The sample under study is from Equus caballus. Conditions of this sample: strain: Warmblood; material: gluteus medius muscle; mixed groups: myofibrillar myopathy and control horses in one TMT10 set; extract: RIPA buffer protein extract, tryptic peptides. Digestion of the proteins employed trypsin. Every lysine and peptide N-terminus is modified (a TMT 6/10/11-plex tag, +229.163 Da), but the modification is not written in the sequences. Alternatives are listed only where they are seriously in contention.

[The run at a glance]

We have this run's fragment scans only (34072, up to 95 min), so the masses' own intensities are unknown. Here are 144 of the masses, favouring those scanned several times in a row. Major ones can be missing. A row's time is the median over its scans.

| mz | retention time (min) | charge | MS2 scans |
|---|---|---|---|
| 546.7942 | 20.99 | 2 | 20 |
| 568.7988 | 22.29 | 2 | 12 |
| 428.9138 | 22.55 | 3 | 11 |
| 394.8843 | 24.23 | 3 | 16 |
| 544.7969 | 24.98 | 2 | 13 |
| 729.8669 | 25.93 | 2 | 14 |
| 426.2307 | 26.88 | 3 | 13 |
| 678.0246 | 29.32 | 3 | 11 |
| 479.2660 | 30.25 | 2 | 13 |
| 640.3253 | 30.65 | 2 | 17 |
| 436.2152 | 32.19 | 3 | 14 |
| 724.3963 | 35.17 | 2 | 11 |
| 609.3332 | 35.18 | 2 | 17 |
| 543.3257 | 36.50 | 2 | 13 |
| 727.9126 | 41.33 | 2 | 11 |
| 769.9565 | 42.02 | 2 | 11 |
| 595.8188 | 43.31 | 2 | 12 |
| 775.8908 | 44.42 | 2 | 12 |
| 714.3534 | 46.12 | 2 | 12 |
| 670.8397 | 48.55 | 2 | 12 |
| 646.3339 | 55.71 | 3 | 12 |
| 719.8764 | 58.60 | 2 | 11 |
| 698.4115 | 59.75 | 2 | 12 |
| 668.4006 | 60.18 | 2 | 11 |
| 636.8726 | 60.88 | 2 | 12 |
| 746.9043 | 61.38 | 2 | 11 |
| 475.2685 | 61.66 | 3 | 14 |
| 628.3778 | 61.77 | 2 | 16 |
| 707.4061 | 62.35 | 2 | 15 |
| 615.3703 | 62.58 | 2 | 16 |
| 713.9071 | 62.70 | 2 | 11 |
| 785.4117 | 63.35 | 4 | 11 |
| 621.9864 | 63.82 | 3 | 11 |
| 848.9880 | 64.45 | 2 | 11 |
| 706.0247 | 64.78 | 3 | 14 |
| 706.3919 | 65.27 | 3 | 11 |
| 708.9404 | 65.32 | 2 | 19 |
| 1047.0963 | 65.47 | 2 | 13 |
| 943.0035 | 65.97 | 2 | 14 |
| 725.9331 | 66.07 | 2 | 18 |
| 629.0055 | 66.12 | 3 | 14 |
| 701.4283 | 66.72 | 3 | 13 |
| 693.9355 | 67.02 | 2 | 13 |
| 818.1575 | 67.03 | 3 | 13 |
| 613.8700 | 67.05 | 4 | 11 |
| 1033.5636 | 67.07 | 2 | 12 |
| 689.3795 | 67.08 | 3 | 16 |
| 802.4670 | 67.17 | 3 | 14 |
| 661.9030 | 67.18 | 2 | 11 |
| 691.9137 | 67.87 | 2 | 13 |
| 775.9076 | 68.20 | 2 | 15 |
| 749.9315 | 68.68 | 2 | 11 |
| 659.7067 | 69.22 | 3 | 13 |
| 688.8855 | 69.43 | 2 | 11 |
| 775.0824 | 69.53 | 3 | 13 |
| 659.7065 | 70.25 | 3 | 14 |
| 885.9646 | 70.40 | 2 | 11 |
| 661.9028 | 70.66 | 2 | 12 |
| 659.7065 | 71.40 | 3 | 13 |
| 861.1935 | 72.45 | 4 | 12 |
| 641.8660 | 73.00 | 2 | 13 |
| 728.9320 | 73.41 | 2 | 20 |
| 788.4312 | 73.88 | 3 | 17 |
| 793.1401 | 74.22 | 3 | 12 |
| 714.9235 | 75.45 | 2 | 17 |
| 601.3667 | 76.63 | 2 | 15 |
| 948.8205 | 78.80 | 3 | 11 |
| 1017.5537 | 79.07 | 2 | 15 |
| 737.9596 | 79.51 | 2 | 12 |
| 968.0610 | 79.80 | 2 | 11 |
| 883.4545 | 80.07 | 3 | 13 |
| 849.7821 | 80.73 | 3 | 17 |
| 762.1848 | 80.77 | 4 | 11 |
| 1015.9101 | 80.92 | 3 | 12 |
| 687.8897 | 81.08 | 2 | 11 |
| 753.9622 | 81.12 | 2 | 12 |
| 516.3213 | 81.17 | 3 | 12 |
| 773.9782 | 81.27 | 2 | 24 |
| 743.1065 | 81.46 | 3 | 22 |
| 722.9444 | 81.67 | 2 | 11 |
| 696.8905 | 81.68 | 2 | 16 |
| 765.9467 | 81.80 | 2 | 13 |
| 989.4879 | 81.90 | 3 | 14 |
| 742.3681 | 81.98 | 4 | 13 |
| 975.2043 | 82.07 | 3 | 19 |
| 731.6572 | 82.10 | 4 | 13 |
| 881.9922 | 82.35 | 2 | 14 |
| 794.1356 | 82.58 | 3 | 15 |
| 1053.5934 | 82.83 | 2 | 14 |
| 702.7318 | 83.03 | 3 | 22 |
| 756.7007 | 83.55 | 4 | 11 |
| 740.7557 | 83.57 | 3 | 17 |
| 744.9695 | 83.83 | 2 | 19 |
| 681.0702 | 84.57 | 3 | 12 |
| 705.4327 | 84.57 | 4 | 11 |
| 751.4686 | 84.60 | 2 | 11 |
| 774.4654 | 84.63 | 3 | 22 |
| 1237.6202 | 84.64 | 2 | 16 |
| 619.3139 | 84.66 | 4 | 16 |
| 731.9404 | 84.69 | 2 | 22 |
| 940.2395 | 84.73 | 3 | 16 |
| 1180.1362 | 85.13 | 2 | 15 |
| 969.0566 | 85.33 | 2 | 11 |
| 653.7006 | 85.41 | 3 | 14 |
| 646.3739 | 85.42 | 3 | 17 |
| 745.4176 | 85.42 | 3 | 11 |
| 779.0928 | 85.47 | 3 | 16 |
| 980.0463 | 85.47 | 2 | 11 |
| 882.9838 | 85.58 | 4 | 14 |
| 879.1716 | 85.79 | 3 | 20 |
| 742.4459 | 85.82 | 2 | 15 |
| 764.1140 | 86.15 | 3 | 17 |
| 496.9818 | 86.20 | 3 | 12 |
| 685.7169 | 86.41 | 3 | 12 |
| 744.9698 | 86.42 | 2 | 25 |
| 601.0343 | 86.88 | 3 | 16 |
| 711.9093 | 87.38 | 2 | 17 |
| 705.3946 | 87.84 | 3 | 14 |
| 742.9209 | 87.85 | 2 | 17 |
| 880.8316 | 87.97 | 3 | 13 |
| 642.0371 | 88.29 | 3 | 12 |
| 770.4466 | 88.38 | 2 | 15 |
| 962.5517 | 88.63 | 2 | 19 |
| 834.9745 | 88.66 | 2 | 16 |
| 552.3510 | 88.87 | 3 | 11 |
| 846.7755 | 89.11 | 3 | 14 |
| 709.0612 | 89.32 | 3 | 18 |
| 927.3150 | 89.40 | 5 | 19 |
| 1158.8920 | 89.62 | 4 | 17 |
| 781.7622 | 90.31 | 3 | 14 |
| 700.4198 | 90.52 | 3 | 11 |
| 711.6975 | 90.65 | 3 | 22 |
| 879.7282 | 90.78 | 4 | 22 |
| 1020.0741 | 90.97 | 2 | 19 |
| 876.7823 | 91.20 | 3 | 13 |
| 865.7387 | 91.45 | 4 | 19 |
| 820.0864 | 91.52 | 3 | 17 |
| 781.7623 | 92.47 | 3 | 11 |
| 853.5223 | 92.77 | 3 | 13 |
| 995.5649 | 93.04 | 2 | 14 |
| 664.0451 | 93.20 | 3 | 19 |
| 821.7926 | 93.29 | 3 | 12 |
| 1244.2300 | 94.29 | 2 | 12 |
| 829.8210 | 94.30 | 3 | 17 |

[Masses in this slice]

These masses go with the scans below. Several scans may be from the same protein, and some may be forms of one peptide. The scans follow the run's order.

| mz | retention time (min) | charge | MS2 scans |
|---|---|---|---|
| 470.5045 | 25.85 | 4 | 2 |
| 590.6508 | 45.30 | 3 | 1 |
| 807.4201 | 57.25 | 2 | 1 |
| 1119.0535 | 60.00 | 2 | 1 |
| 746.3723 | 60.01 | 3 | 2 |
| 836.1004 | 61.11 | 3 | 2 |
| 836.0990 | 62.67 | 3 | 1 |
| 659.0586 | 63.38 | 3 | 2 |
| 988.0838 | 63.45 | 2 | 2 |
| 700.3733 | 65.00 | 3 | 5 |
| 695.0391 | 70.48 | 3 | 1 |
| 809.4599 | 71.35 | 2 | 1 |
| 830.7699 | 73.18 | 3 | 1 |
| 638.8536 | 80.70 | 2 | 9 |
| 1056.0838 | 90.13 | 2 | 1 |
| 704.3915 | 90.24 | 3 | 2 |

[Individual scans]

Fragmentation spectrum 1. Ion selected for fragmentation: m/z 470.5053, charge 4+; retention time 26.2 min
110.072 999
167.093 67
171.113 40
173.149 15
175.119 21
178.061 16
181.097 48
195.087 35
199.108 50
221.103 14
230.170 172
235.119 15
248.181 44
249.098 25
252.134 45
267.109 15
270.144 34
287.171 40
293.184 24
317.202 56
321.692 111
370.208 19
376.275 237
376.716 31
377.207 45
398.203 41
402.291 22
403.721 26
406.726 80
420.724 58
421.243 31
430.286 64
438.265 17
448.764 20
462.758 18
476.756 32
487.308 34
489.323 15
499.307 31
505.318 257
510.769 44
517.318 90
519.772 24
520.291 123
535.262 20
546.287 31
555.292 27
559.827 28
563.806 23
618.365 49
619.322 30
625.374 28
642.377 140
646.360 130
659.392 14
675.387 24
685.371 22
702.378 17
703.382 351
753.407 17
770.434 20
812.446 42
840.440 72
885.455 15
Top candidate: SLSEGHPTAQHEK - 99%
Source protein: Very long-chain specific acyl-CoA dehydrogenase, mitochondrial (ACADVL, F6PJ47)
Peak annotations: 110.072: H immonium, 703.382: b5, 505.318: y2, 376.275: y1, 230.170: cleaved tag, 642.377: y3, 646.360: b4, 520.291: y7 2+, 321.692: y3 2+, 517.318: b3, 840.440: b6, 167.093: int. GH-CO, 430.286: b2, 420.724: b6 2+, 317.202: b1, 199.108: int. PT, 618.365: a4, 181.097: int. PT-H2O, 377.207: y4-NH3 2+, 252.134: int. PTA-H2O, 510.769: b8-H2O 2+, 812.446: a6, 398.203: int. PTAQ, 171.113: int. PT-CO, 195.087: int. GH, 487.308: y2-H2O, 270.144: int. PTA, 376.716: y4-H2O 2+, 499.307: b3-H2O, 546.287: b9-H2O 2+, 421.243: y5 2+, 619.322: b10 2+, 555.292: b9 2+, 249.098: int. HE-H2O, 675.387: a5, 519.772: b8 2+, 402.291: a2, 685.371: b5-H2O, 535.262: int. PTAQH, 770.434: y4, 462.758: y6-H2O 2+, 753.407: y4-NH3, 489.323: a3, 235.119: int. HP, 267.109: int. HE

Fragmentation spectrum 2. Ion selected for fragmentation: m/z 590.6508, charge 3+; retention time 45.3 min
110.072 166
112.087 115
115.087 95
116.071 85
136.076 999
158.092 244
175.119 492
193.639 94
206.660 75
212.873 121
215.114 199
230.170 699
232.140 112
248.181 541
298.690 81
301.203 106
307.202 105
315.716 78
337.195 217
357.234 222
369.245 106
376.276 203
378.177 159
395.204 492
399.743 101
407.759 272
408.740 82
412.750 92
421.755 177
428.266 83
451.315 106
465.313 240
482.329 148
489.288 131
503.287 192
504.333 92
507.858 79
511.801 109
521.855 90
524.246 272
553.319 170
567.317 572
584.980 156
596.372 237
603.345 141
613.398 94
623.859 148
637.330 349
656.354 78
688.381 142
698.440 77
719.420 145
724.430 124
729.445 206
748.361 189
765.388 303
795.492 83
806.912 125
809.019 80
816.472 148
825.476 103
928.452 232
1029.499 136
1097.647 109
Top candidate: RINQTYQLEYGR - 99%
Source protein: Annexin (ANXA4, F6S9R7)
Peak annotations: 136.076: Y immonium, 230.170: cleaved tag, 567.317: b7 2+, 395.204: y3, 175.119: y1, 637.330: y5, 765.388: y6, 524.246: y4, 158.092: y1-NH3, 596.372: b3-NH3, 928.452: y7, 215.114: y2-NH3, 503.287: b6 2+, 748.361: y6-NH3, 421.755: b5 2+, 378.177: y3-NH3, 584.980: p-NH3 3+, 623.859: b8 2+, 482.329: b2-NH3, 688.381: b9 2+, 1029.499: y8, 724.430: b4-NH3, 112.087: R-NH3 immonium, 232.140: y2, 307.202: b3 2+, 825.476: b5-NH3, 613.398: b3, 193.639: b1 2+, 412.750: b5-H2O 2+, 298.690: b3-NH3 2+

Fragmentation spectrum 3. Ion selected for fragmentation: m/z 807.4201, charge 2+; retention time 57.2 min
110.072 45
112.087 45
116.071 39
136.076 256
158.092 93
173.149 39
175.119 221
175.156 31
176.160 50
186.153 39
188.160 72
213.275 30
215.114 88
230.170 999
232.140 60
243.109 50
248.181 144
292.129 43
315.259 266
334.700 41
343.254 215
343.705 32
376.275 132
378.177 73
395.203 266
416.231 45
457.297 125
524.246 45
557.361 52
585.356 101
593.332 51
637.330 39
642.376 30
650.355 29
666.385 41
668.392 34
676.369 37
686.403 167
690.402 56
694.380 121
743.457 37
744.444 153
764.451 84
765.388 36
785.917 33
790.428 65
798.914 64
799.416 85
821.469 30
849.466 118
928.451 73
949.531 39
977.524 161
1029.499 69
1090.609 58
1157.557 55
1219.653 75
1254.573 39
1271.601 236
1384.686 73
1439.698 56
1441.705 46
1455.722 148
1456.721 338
Compared with scan 2, the neutral mass is about 156.10 Da lighter. Recurring here: scan 2's y1, y2, y3, y4, y5, y6, y7 and y8. Moved by the same mass: scan 2's b3 to 457.297 (b2 here).
Top candidate: INQTYQLEYGR - 99%
Source protein: Annexin (ANXA4, F6S9R7)
Peak annotations: 230.170: cleaved tag, 315.259: a1, 395.203: y3, 136.076: Y immonium, 1271.601: y10, 175.119: y1, 343.254: b1, 686.403: b4, 977.524: b6, 457.297: b2, 849.466: b5, 585.356: b3, 158.092: y1-NH3, 215.114: y2-NH3, 799.416: p-NH3 2+ isotope, 1219.653: b8, 928.451: y7, 378.177: y3-NH3, 1029.499: y8, 798.914: p-NH3 2+, 232.140: y2, 1090.609: b7, 1157.557: y9, 557.361: a3, 243.109: int. NQ, 524.246: y4, 112.087: R-NH3 immonium, 292.129: int. YQ, 949.531: a6, 637.330: y5, 1254.573: y10-NH3, 765.388: y6, 668.392: b4-H2O, 821.469: a5

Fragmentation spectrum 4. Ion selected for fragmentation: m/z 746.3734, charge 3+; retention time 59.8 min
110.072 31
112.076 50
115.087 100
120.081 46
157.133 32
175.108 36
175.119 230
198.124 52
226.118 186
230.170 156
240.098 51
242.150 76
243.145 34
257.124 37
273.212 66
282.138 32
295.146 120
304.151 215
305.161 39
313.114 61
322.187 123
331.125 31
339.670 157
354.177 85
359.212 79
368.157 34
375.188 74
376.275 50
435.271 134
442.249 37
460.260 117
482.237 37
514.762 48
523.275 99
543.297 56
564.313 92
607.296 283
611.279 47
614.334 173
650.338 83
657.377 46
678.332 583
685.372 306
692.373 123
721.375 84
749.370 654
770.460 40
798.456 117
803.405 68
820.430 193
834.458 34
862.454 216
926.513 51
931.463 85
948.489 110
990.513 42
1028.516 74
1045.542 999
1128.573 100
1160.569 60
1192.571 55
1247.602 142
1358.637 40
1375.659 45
Top candidate: ETM[Oxidation]AALQSDPQQQELFR - 99%
Source protein: Very long-chain specific acyl-CoA dehydrogenase, mitochondrial (ACADVL, F6PJ47)
Peak annotations: 1045.542: y8, 749.370: b5, 678.332: b4, 685.372: b5-CH4SO, 607.296: b3, 175.119: y1, 862.454: b6, 820.430: y6, 226.118: int. PQ, 614.334: b4-CH4SO, 230.170: cleaved tag, 1247.602: y10, 435.271: y3, 322.187: y2, 692.373: y5, 798.456: b6-CH4SO, 460.260: b2, 948.489: y7, 1128.573: b9-CH4SO, 523.275: y8 2+, 564.313: y4, 354.177: int. PQQ, 931.463: y7-NH3, 721.375: a5, 650.338: a4, 359.212: b1, 242.150: int. LQ, 1028.516: y8-NH3, 803.405: y6-NH3, 313.114: int. QSD-H2O, 1160.569: y9, 543.297: b3-CH4SO, 1192.571: b9, 198.124: int. PQ-CO, 926.513: b7-CH4SO, 514.762: y8-NH3 2+, 611.279: int. PQQQE, 120.081: F immonium, 1375.659: y11, 990.513: b7, 1358.637: y11-NH3, 305.161: y2-NH3, 257.124: int. QQ, 482.237: int. PQQQ, 442.249: b2-H2O, 834.458: a6, 331.125: int. QSD

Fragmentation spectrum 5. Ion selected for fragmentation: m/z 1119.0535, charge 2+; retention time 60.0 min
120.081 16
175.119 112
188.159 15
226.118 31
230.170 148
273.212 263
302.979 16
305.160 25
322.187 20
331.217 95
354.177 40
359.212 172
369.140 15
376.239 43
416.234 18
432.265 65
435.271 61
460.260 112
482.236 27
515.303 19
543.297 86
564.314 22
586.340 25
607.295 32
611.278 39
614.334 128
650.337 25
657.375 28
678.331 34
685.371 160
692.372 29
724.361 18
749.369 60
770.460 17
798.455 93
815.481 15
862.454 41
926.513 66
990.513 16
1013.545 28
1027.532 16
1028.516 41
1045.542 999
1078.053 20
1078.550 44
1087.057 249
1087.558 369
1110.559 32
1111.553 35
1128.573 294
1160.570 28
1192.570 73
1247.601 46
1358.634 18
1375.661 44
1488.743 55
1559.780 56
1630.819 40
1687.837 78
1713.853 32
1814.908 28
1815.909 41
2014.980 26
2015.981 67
Same neutral mass as scan 4, in a different charge state and at about the same time. Recurring here: scan 4's y2, y3, y4, y5, y8, y9, y10 and y11.
Top candidate: ETM[Oxidation]AALQSDPQQQELFR - 99%
Source protein: Very long-chain specific acyl-CoA dehydrogenase, mitochondrial (ACADVL, F6PJ47)
Peak annotations: 1045.542: y8, 1087.558: p-CH4SO 2+ isotope, 1128.573: b9-CH4SO, 1087.057: p-CH4SO 2+, 359.212: b1, 685.371: b5-CH4SO, 230.170: cleaved tag, 614.334: b4-CH4SO, 175.119: y1, 460.260: b2, 331.217: a1, 798.455: b6-CH4SO, 543.297: b3-CH4SO, 1192.570: b9, 926.513: b7-CH4SO, 432.265: a2, 435.271: y3, 749.369: b5, 1559.780: y13, 1488.743: y12, 1247.601: y10, 1375.661: y11, 1028.516: y8-NH3, 1815.909: y16-CH4SO isotope, 862.454: b6, 1630.819: y14, 354.177: int. PQQ, 611.278: int. PQQQE, 678.331: b4, 1713.853: y15-CH4SO, 607.295: b3, 226.118: int. PQ, 692.372: y5, 1013.545: b8-CH4SO, 1160.570: y9, 1814.908: y16-CH4SO, 482.236: int. PQQQ, 650.337: a4, 305.160: y2-NH3, 564.314: y4, 322.187: y2, 724.361: int. PQQQEL, 1358.634: y11-NH3, 990.513: b7, 1027.532: y8-H2O, 120.081: F immonium

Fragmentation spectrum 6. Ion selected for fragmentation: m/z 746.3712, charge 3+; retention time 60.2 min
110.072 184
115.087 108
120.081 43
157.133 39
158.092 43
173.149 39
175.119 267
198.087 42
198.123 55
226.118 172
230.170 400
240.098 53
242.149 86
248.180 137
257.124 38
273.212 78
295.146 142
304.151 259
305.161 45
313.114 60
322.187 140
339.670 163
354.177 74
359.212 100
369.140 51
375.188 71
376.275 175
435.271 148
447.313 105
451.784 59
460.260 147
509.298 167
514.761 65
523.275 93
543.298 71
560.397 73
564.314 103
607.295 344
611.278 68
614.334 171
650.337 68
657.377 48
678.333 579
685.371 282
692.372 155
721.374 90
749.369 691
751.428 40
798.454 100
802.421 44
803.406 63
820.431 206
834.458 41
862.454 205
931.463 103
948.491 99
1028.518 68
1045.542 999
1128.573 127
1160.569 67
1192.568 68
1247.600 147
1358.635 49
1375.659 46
Same neutral mass as scan 5, in a different charge state and at about the same time. Recurring here: scan 5's y2, y3, y4, y5, y8, y9, y10 and y11.
Top candidate: ETM[Oxidation]AALQSDPQQQELFR - 99%
Source protein: Very long-chain specific acyl-CoA dehydrogenase, mitochondrial (ACADVL, F6PJ47)
Peak annotations: 1045.542: y8, 749.369: b5, 678.333: b4, 230.170: cleaved tag, 607.295: b3, 685.371: b5-CH4SO, 175.119: y1, 820.431: y6, 862.454: b6, 226.118: int. PQ, 614.334: b4-CH4SO, 692.372: y5, 435.271: y3, 1247.600: y10, 460.260: b2, 322.187: y2, 1128.573: b9-CH4SO, 931.463: y7-NH3, 564.314: y4, 359.212: b1, 798.454: b6-CH4SO, 948.491: y7, 523.275: y8 2+, 721.374: a5, 242.149: int. LQ, 354.177: int. PQQ, 543.298: b3-CH4SO, 650.337: a4, 1192.568: b9, 1028.518: y8-NH3, 611.278: int. PQQQE, 1160.569: y9, 514.761: y8-NH3 2+, 803.406: y6-NH3, 198.123: int. PQ-CO, 1358.635: y11-NH3, 1375.659: y11, 305.161: y2-NH3, 802.421: y6-H2O, 158.092: y1-NH3, 120.081: F immonium, 834.458: a6, 257.124: int. QQ

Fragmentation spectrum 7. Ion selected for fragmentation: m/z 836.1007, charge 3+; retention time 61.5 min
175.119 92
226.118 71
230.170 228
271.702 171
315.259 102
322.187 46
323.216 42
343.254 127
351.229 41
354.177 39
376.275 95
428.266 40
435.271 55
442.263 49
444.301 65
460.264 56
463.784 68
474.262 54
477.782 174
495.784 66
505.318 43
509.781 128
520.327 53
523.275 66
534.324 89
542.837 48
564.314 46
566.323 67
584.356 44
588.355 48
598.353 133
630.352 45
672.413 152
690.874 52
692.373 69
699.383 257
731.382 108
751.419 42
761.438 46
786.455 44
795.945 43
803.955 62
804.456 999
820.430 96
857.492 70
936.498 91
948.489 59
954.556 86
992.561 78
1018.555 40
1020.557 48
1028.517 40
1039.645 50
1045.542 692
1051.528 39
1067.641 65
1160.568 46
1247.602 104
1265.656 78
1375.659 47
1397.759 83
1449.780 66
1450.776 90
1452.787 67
Compared with scan 4, this peptide measures about 269.18 Da heavier. Shared peaks include scan 4's y5, y6, y7, y8, y8 2+, y9, y10 and y11. Moved by the same mass: that scan's b5 to 1018.555 (b7 here).
Top candidate: IRETM[Oxidation]AALQSDPQQQELFR - 99%
Source protein: Very long-chain specific acyl-CoA dehydrogenase, mitochondrial (ACADVL, F6PJ47)
Peak annotations: 1045.542: y8, 230.170: cleaved tag, 509.781: b7 2+, 343.254: b1, 731.382: b11 2+, 1247.602: y10, 315.259: a1, 820.430: y6, 175.119: y1, 954.556: b7-CH4SO, 1397.759: b11-CH4SO, 692.373: y5, 566.323: b8 2+, 523.275: y8 2+, 1067.641: b8-CH4SO, 948.489: y7, 435.271: y3, 474.262: b6 2+, 1375.659: y11, 564.314: y4, 322.187: y2, 1160.568: y9, 630.352: b9 2+, 1028.517: y8-NH3, 1018.555: b7, 354.177: int. PQQ

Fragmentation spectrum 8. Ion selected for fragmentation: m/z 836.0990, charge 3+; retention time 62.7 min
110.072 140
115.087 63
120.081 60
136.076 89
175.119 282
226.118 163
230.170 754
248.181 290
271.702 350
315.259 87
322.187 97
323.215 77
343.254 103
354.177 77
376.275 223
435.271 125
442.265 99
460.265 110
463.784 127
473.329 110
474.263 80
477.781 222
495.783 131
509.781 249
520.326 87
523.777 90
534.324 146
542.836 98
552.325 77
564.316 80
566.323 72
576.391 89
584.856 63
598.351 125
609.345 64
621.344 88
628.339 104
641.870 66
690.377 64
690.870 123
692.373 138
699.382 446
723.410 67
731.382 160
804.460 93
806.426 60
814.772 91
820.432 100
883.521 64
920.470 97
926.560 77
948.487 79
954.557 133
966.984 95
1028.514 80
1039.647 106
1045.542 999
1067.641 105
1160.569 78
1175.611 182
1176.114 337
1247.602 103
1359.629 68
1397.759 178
Same precursor as scan 7. The peaks in common include that scan's y3, y4, y5, y6, y7, y8, y9 and y10.
Top candidate: IRETM[Oxidation]AALQSDPQQQELFR - 99%
Source protein: Very long-chain specific acyl-CoA dehydrogenase, mitochondrial (ACADVL, F6PJ47)
Peak annotations: 1045.542: y8, 230.170: cleaved tag, 175.119: y1, 509.781: b7 2+, 1397.759: b11-CH4SO, 731.382: b11 2+, 692.373: y5, 954.557: b7-CH4SO, 435.271: y3, 1067.641: b8-CH4SO, 343.254: b1, 1247.602: y10, 820.432: y6, 322.187: y2, 814.772: p-CH4SO 3+, 621.344: b9-H2O 2+, 315.259: a1, 1028.514: y8-NH3, 564.316: y4, 474.263: b6 2+, 948.487: y7, 1160.569: y9, 354.177: int. PQQ, 566.323: b8 2+, 883.521: b6-CH4SO, 120.081: F immonium

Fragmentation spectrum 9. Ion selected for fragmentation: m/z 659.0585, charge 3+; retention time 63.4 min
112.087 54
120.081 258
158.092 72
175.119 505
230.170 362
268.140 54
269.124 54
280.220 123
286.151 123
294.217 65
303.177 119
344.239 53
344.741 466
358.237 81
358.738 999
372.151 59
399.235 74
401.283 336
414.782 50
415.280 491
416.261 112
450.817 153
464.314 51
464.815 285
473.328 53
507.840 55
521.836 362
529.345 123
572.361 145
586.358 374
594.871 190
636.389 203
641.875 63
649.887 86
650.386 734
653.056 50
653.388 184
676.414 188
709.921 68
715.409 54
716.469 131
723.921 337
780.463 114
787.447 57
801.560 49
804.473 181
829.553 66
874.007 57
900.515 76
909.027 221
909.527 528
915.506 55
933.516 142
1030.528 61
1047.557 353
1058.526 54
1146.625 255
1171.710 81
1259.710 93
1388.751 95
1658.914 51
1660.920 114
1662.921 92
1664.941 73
Top candidate: KEIVNEQFLLQR - 99%
Source protein: Very long-chain specific acyl-CoA dehydrogenase, mitochondrial (ACADVL, F6PJ47)
Peak annotations: 358.738: b2 2+, 650.386: b7 2+, 175.119: y1, 415.280: b3 2+, 586.358: b6 2+, 521.836: b5 2+, 230.170: cleaved tag, 1047.557: y8, 723.921: b8 2+, 464.815: b4 2+, 120.081: F immonium, 1146.625: y9, 676.414: y5, 653.388: p-NH3 3+, 804.473: y6, 933.516: y7, 716.469: b2, 529.345: y4, 286.151: y2-NH3, 303.177: y2, 780.463: b9 2+, 416.261: y3, 1388.751: y11, 1259.710: y10, 1171.710: b6, 399.235: y3-NH3, 158.092: y1-NH3, 829.553: b3, 294.217: b1 2+, 641.875: b7-NH3 2+, 1030.528: y8-NH3, 372.151: int. NEQ, 787.447: y6-NH3, 915.506: y7-H2O, 112.087: R-NH3 immonium, 715.409: b8-NH3 2+, 653.056: p-H2O 3+, 801.560: a3

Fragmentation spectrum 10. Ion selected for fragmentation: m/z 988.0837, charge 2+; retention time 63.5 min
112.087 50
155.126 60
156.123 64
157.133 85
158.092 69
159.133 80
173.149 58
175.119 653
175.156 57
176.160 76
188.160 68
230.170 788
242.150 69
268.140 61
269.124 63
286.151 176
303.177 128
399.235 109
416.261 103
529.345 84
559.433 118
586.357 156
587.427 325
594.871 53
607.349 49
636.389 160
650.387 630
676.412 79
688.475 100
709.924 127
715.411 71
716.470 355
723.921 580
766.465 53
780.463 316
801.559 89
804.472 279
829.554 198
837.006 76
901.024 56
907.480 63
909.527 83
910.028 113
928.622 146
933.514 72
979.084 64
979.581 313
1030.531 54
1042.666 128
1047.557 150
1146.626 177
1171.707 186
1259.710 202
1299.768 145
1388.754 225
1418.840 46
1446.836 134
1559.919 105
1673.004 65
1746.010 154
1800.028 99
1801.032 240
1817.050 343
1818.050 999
Same neutral mass as scan 9, in a different charge state and at about the same time. The peaks in common include that scan's y4, y5, y6, y7, y8, y9, y10 and y11.
Top candidate: KEIVNEQFLLQR - 99%
Source protein: Very long-chain specific acyl-CoA dehydrogenase, mitochondrial (ACADVL, F6PJ47)
Peak annotations: 230.170: cleaved tag, 175.119: y1, 650.387: b7 2+, 723.921: b8 2+, 716.470: b2, 587.427: b1, 780.463: b9 2+, 979.581: p-NH3 2+, 804.472: y6, 1388.754: y11, 1259.710: y10, 829.554: b3, 1171.707: b6, 1146.626: y9, 286.151: y2-NH3, 586.357: b6 2+, 1047.557: y8, 928.622: b4, 1299.768: b7, 1446.836: b8, 1042.666: b5, 303.177: y2, 559.433: a1, 399.235: y3-NH3, 1559.919: b9, 416.261: y3, 688.475: a2, 801.559: a3, 529.345: y4, 676.412: y5, 837.006: b10 2+, 933.514: y7, 715.411: b8-NH3 2+, 158.092: y1-NH3, 242.150: int. LQ, 1673.004: b10, 979.084: p-H2O 2+, 1030.531: y8-NH3, 112.087: R-NH3 immonium, 1418.840: a8

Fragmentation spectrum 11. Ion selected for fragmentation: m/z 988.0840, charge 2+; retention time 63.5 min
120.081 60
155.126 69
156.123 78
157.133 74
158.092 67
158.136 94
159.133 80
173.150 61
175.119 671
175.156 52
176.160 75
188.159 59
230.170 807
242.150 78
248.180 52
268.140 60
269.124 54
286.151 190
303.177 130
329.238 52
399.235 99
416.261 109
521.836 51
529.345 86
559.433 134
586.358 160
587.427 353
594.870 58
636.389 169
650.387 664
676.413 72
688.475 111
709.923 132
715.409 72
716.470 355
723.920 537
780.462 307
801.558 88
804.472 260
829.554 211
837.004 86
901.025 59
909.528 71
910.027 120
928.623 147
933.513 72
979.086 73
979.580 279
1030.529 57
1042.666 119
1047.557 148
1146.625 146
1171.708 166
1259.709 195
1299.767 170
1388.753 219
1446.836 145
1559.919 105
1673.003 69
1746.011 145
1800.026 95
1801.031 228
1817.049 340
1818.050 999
The same neutral mass as scan 9, at another charge and at about the same time. Shared peaks include that scan's y4, y5, y6, y7, y8, y9, y10 and y11.
Top candidate: KEIVNEQFLLQR - 99%
Source protein: Very long-chain specific acyl-CoA dehydrogenase, mitochondrial (ACADVL, F6PJ47)
Peak annotations: 230.170: cleaved tag, 175.119: y1, 650.387: b7 2+, 723.920: b8 2+, 716.470: b2, 587.427: b1, 780.462: b9 2+, 979.580: p-NH3 2+, 804.472: y6, 1388.753: y11, 829.554: b3, 1259.709: y10, 286.151: y2-NH3, 1299.767: b7, 1171.708: b6, 586.358: b6 2+, 1047.557: y8, 928.623: b4, 1146.625: y9, 1446.836: b8, 559.433: a1, 303.177: y2, 1042.666: b5, 688.475: a2, 416.261: y3, 1559.919: b9, 399.235: y3-NH3, 801.558: a3, 529.345: y4, 837.004: b10 2+, 242.150: int. LQ, 979.086: p-H2O 2+, 715.409: b8-NH3 2+, 933.513: y7, 676.413: y5, 1673.003: b10, 158.092: y1-NH3, 120.081: F immonium, 1030.529: y8-NH3

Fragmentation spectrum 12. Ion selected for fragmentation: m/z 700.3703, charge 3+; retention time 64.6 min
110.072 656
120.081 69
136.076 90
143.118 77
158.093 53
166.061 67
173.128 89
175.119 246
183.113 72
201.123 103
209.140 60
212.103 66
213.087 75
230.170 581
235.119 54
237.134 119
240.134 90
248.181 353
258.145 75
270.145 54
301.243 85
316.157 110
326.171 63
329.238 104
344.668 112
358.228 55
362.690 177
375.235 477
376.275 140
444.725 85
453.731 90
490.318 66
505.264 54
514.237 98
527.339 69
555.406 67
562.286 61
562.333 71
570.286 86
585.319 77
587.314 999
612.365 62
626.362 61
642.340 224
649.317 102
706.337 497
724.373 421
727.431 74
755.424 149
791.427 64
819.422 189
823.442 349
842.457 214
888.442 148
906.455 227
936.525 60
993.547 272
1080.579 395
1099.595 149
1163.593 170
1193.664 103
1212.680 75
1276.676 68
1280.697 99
Top candidate: AGM[Oxidation]GSGLSLSGIVHPDLSR - 99%
Source protein: Very long-chain specific acyl-CoA dehydrogenase, mitochondrial (ACADVL, F6PJ47)
Peak annotations: 587.314: y5, 110.072: H immonium, 230.170: cleaved tag, 706.337: b6, 375.235: y3, 724.373: y6, 1080.579: y10, 823.442: y7, 993.547: y9, 175.119: y1, 906.455: b8, 642.340: b6-CH4SO, 842.457: b8-CH4SO, 819.422: b7, 362.690: y6 2+, 1163.593: b11, 755.424: b7-CH4SO, 1099.595: b11-CH4SO, 888.442: b8-H2O, 237.134: int. VH, 201.123: int. LS, 1193.664: y11, 649.317: b5, 1280.697: y12, 240.134: int. SGL-H2O, 173.128: int. LS-CO, 570.286: y5-NH3, 585.319: b5-CH4SO, 213.087: int. PD, 1212.680: b12-CH4SO, 258.145: int. SGL, 183.113: int. LS-H2O, 1276.676: b12, 791.427: a7, 326.171: int. PDL, 562.286: b4, 936.525: y8, 209.140: int. VH-CO, 358.228: b2, 505.264: b3, 235.119: int. HP, 158.093: y1-NH3

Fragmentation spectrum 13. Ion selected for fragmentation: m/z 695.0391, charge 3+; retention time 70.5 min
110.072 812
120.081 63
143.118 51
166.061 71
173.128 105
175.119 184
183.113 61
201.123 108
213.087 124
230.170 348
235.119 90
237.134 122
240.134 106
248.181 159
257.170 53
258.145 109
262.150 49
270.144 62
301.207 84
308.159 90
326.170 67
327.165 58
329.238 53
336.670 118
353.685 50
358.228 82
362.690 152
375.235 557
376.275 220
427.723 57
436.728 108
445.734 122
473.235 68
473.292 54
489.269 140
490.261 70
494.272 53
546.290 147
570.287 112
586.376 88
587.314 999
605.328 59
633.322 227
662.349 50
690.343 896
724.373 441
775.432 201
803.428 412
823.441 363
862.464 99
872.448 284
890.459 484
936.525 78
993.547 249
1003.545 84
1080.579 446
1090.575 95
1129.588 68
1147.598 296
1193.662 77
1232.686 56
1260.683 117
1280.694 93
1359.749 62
Relative to scan 12, this peptide measures about 15.99 Da lighter. Shared peaks include that scan's y6, y6 2+, y7, y8, y9, y10, y11 and y12. Shifted by that mass: that scan's b3 to 489.269, b4 to 546.290, b5 to 633.322, b6 to 690.343, b7 to 803.428.
Top candidate: AGMGSGLSLSGIVHPDLSR - 99%
Source protein: Very long-chain specific acyl-CoA dehydrogenase, mitochondrial (ACADVL, F6PJ47)
Peak annotations: 587.314: y5, 690.343: b6, 110.072: H immonium, 375.235: y3, 890.459: b8, 1080.579: y10, 724.373: y6, 803.428: b7, 823.441: y7, 230.170: cleaved tag, 1147.598: b11, 872.448: b8-H2O, 993.547: y9, 633.322: b5, 775.432: a7, 175.119: y1, 362.690: y6 2+, 546.290: b4, 489.269: b3, 213.087: int. PD, 237.134: int. VH, 1260.683: b12, 570.287: y5-NH3, 258.145: int. SGL, 201.123: int. LS, 240.134: int. SGL-H2O, 173.128: int. LS-CO, 862.464: a8, 1090.575: b10, 1280.694: y12, 235.119: int. HP, 301.207: b1, 1003.545: b9, 358.228: b2, 936.525: y8, 1193.662: y11, 490.261: y4, 1129.588: b11-H2O, 473.235: y4-NH3, 326.170: int. PDL, 1359.749: b13, 183.113: int. LS-H2O, 605.328: a5, 1232.686: a12, 353.685: y6-H2O 2+, 662.349: a6, 262.150: y2

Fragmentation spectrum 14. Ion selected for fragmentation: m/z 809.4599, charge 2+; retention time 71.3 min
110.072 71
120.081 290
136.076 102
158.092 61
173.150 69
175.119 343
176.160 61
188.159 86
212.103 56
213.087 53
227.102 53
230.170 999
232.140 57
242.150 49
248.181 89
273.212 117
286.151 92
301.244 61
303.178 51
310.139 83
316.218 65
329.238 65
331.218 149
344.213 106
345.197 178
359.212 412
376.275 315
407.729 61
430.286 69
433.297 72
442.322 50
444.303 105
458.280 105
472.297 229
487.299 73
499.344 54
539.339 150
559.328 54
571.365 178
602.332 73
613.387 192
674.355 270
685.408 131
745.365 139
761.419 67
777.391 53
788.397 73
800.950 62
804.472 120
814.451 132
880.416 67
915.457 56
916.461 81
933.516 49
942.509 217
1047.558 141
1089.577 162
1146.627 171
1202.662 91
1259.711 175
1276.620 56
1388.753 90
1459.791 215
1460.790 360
Against scan 10, the neutral mass is about 357.25 Da lighter. Shared peaks include scan 10's y1, y2, y6, y7, y8, y9 and y10. Moved by the same mass: that scan's b2 to 359.212 (b1 here), b3 to 472.297 (b2 here), b4 to 571.365 (b3 here), b5 to 685.408 (b4 here), b6 to 814.451 (b5 here).
Top candidate: EIVNEQFLLQR - 99%
Source protein: Very long-chain specific acyl-CoA dehydrogenase, mitochondrial (ACADVL, F6PJ47)
Peak annotations: 230.170: cleaved tag, 359.212: b1, 175.119: y1, 120.081: F immonium, 472.297: b2, 942.509: b6, 571.365: b3, 1259.711: y10, 1146.627: y9, 1089.577: b7, 331.218: a1, 1047.558: y8, 814.451: b5, 685.408: b4, 804.472: y6, 444.303: a2, 286.151: y2-NH3, 1202.662: b8, 800.950: p-NH3 2+, 158.092: y1-NH3, 303.178: y2, 933.516: y7

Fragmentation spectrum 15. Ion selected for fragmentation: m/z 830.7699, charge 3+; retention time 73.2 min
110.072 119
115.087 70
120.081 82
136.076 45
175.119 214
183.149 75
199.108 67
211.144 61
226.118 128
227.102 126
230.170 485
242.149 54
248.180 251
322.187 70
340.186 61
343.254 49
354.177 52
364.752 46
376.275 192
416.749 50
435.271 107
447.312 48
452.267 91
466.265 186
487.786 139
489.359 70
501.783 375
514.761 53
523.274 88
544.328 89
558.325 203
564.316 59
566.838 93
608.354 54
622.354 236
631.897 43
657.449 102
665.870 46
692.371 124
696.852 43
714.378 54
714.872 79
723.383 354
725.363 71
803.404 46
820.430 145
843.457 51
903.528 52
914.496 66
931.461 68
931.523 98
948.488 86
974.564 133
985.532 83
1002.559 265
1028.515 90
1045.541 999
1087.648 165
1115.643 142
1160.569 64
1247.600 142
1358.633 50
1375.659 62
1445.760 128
Compared with scan 8, this peptide measures about 15.99 Da lighter. The peaks in common include scan 8's y3, y4, y5, y6, y7, y8, y9 and y10. Moved by the same mass, divided by the ion's charge: scan 8's b6 2+ to 466.265, b7 2+ to 501.783, b8 2+ to 558.325, b11 2+ to 723.383.
Top candidate: IRETMAALQSDPQQQELFR - 99%
Source protein: Very long-chain specific acyl-CoA dehydrogenase, mitochondrial (ACADVL, F6PJ47)
Peak annotations: 1045.541: y8, 230.170: cleaved tag, 501.783: b7 2+, 723.383: b11 2+, 1002.559: b7, 622.354: b9 2+, 175.119: y1, 558.325: b8 2+, 466.265: b6 2+, 1087.648: a8, 820.430: y6, 1247.600: y10, 1115.643: b8, 974.564: a7, 1445.760: b11, 226.118: int. PQ, 692.371: y5, 435.271: y3, 931.523: b6, 1028.515: b16 2+, 523.274: y8 2+, 948.488: y7, 985.532: b7-NH3, 120.081: F immonium, 714.872: b11-NH3 2+, 322.187: y2, 931.461: y7-NH3, 914.496: b6-NH3, 1160.569: y9, 1375.659: y11, 564.316: y4, 714.378: b11-H2O 2+, 242.149: int. LQ, 514.761: y8-NH3 2+, 903.528: a6, 354.177: int. PQQ, 843.457: b5-NH3, 1358.633: y11-NH3, 343.254: b1, 803.404: y6-NH3, 665.870: b10 2+

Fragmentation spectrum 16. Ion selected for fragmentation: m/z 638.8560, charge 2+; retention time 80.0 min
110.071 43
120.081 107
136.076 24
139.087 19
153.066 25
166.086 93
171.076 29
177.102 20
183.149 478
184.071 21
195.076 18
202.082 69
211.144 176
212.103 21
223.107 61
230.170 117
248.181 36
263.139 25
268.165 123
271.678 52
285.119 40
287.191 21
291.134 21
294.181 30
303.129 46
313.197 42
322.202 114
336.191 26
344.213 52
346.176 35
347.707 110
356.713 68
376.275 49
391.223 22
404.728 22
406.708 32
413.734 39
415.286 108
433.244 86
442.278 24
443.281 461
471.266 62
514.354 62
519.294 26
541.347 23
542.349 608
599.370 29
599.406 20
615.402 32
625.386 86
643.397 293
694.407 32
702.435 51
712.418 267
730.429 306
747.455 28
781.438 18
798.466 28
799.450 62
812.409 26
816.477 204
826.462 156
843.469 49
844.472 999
Top candidate: GGVVTSNPLGF - 99%
Source protein: Very long-chain specific acyl-CoA dehydrogenase, mitochondrial (ACADVL, F6PJ47)
Peak annotations: 844.472: b7, 542.349: b4, 183.149: int. PL-CO, 443.281: b3, 730.429: b6, 643.397: b5, 712.418: b6-H2O, 816.477: a7, 211.144: int. PL, 826.462: b7-H2O, 268.165: int. PLG, 230.170: cleaved tag, 415.286: a3, 120.081: F immonium, 166.086: y1, 625.386: b5-H2O, 433.244: y4, 202.082: int. SN, 514.354: a4, 223.107: y2, 344.213: b2, 702.435: a6, 303.129: int. TSN, 285.119: int. TSN-H2O, 615.402: a5, 336.191: y3, 287.191: b1, 184.071: int. SN-H2O, 212.103: int. NP

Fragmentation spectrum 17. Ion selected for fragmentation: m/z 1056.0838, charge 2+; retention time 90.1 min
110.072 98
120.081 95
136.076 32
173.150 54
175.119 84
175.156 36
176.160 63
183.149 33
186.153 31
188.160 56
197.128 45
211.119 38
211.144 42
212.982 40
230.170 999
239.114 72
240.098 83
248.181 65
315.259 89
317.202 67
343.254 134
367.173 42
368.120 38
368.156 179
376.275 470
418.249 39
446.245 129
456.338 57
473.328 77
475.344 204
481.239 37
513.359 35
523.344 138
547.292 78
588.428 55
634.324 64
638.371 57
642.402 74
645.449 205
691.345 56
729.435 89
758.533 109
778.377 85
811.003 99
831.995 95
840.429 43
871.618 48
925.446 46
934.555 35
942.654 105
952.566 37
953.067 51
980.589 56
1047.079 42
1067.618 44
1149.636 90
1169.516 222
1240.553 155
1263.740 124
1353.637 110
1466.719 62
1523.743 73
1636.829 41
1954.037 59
Top candidate: SETSGSFEDALLGIVK - 99%
Source protein: Annexin (ANXA4, F6S9R7)
Peak annotations: 230.170: cleaved tag, 376.275: y1, 1169.516: b9, 645.449: y4, 475.344: y2, 1240.553: b10, 446.245: b2, 1353.637: b11, 758.533: y5, 942.654: y7, 120.081: F immonium, 778.377: b6, 547.292: b3, 1523.743: b13, 317.202: b1, 634.324: b4, 1466.719: b12, 691.345: b5, 588.428: y3, 871.618: y6, 925.446: b7, 1047.079: p-H2O 2+, 1636.829: b14, 418.249: a2

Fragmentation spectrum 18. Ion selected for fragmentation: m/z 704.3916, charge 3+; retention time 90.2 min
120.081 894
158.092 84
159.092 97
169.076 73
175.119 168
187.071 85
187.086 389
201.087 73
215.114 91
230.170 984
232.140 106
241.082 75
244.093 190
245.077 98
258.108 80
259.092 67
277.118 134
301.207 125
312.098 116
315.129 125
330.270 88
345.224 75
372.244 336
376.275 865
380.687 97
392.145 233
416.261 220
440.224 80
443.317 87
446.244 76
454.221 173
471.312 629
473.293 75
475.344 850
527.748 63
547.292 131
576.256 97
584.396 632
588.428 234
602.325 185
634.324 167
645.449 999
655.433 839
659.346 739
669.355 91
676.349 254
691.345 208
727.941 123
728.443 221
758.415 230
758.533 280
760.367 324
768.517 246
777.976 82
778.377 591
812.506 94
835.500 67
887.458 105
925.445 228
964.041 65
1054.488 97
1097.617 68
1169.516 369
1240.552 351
The same neutral mass as scan 17, at another charge and at about the same time. The peaks in common include scan 17's b7, b9, b10, y1, y2, y3, y4 and y5.
Top candidate: SETSGSFEDALLGIVK - 99%
Source protein: Annexin (ANXA4, F6S9R7)
Peak annotations: 645.449: y4, 230.170: cleaved tag, 120.081: F immonium, 376.275: y1, 475.344: y2, 778.377: b6, 1169.516: b9, 1240.552: b10, 760.367: b6-H2O, 758.533: y5, 588.428: y3, 392.145: int. FED, 925.445: b7, 691.345: b5, 634.324: b4, 277.118: int. FE, 547.292: b3, 245.077: int. ED, 1054.488: b8, 187.071: int. DA, 446.244: b2

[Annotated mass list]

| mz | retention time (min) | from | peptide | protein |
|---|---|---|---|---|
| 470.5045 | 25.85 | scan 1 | SLSEGHPTAQHEK | ACADVL |
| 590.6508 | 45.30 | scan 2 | RINQTYQLEYGR | ANXA4 |
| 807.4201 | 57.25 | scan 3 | INQTYQLEYGR | ANXA4 |
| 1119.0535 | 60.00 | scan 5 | ETM[Oxidation]AALQSDPQQQELFR | ACADVL |
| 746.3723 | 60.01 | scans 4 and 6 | ETM[Oxidation]AALQSDPQQQELFR | ACADVL |
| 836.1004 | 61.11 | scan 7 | IRETM[Oxidation]AALQSDPQQQELFR | ACADVL |
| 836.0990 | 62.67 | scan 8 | IRETM[Oxidation]AALQSDPQQQELFR | ACADVL |
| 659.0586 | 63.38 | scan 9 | KEIVNEQFLLQR | ACADVL |
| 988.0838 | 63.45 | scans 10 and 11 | KEIVNEQFLLQR | ACADVL |
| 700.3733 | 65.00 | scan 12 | AGM[Oxidation]GSGLSLSGIVHPDLSR | ACADVL |
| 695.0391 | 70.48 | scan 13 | AGMGSGLSLSGIVHPDLSR | ACADVL |
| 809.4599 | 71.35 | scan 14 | EIVNEQFLLQR | ACADVL |
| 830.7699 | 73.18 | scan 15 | IRETMAALQSDPQQQELFR | ACADVL |
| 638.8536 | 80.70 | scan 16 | GGVVTSNPLGF | ACADVL |
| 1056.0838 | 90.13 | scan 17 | SETSGSFEDALLGIVK | ANXA4 |
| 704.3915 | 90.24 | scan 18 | SETSGSFEDALLGIVK | ANXA4 |

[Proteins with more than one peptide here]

- Scans 1, 4, 5, 6, 7, 8, 9, 10, 11, 12, 13, 14, 15 and 16: 7 peptides of Very long-chain specific acyl-CoA dehydrogenase, mitochondrial (ACADVL, F6PJ47). These scans cover residues 513-531, 556-567, 588-600, 614-632 and 645-655 of its 655 residues.
- Scans 2, 3, 17 and 18: 3 peptides of Annexin (ANXA4, F6S9R7). These scans cover residues 125-136 and 228-243 of its 321 residues.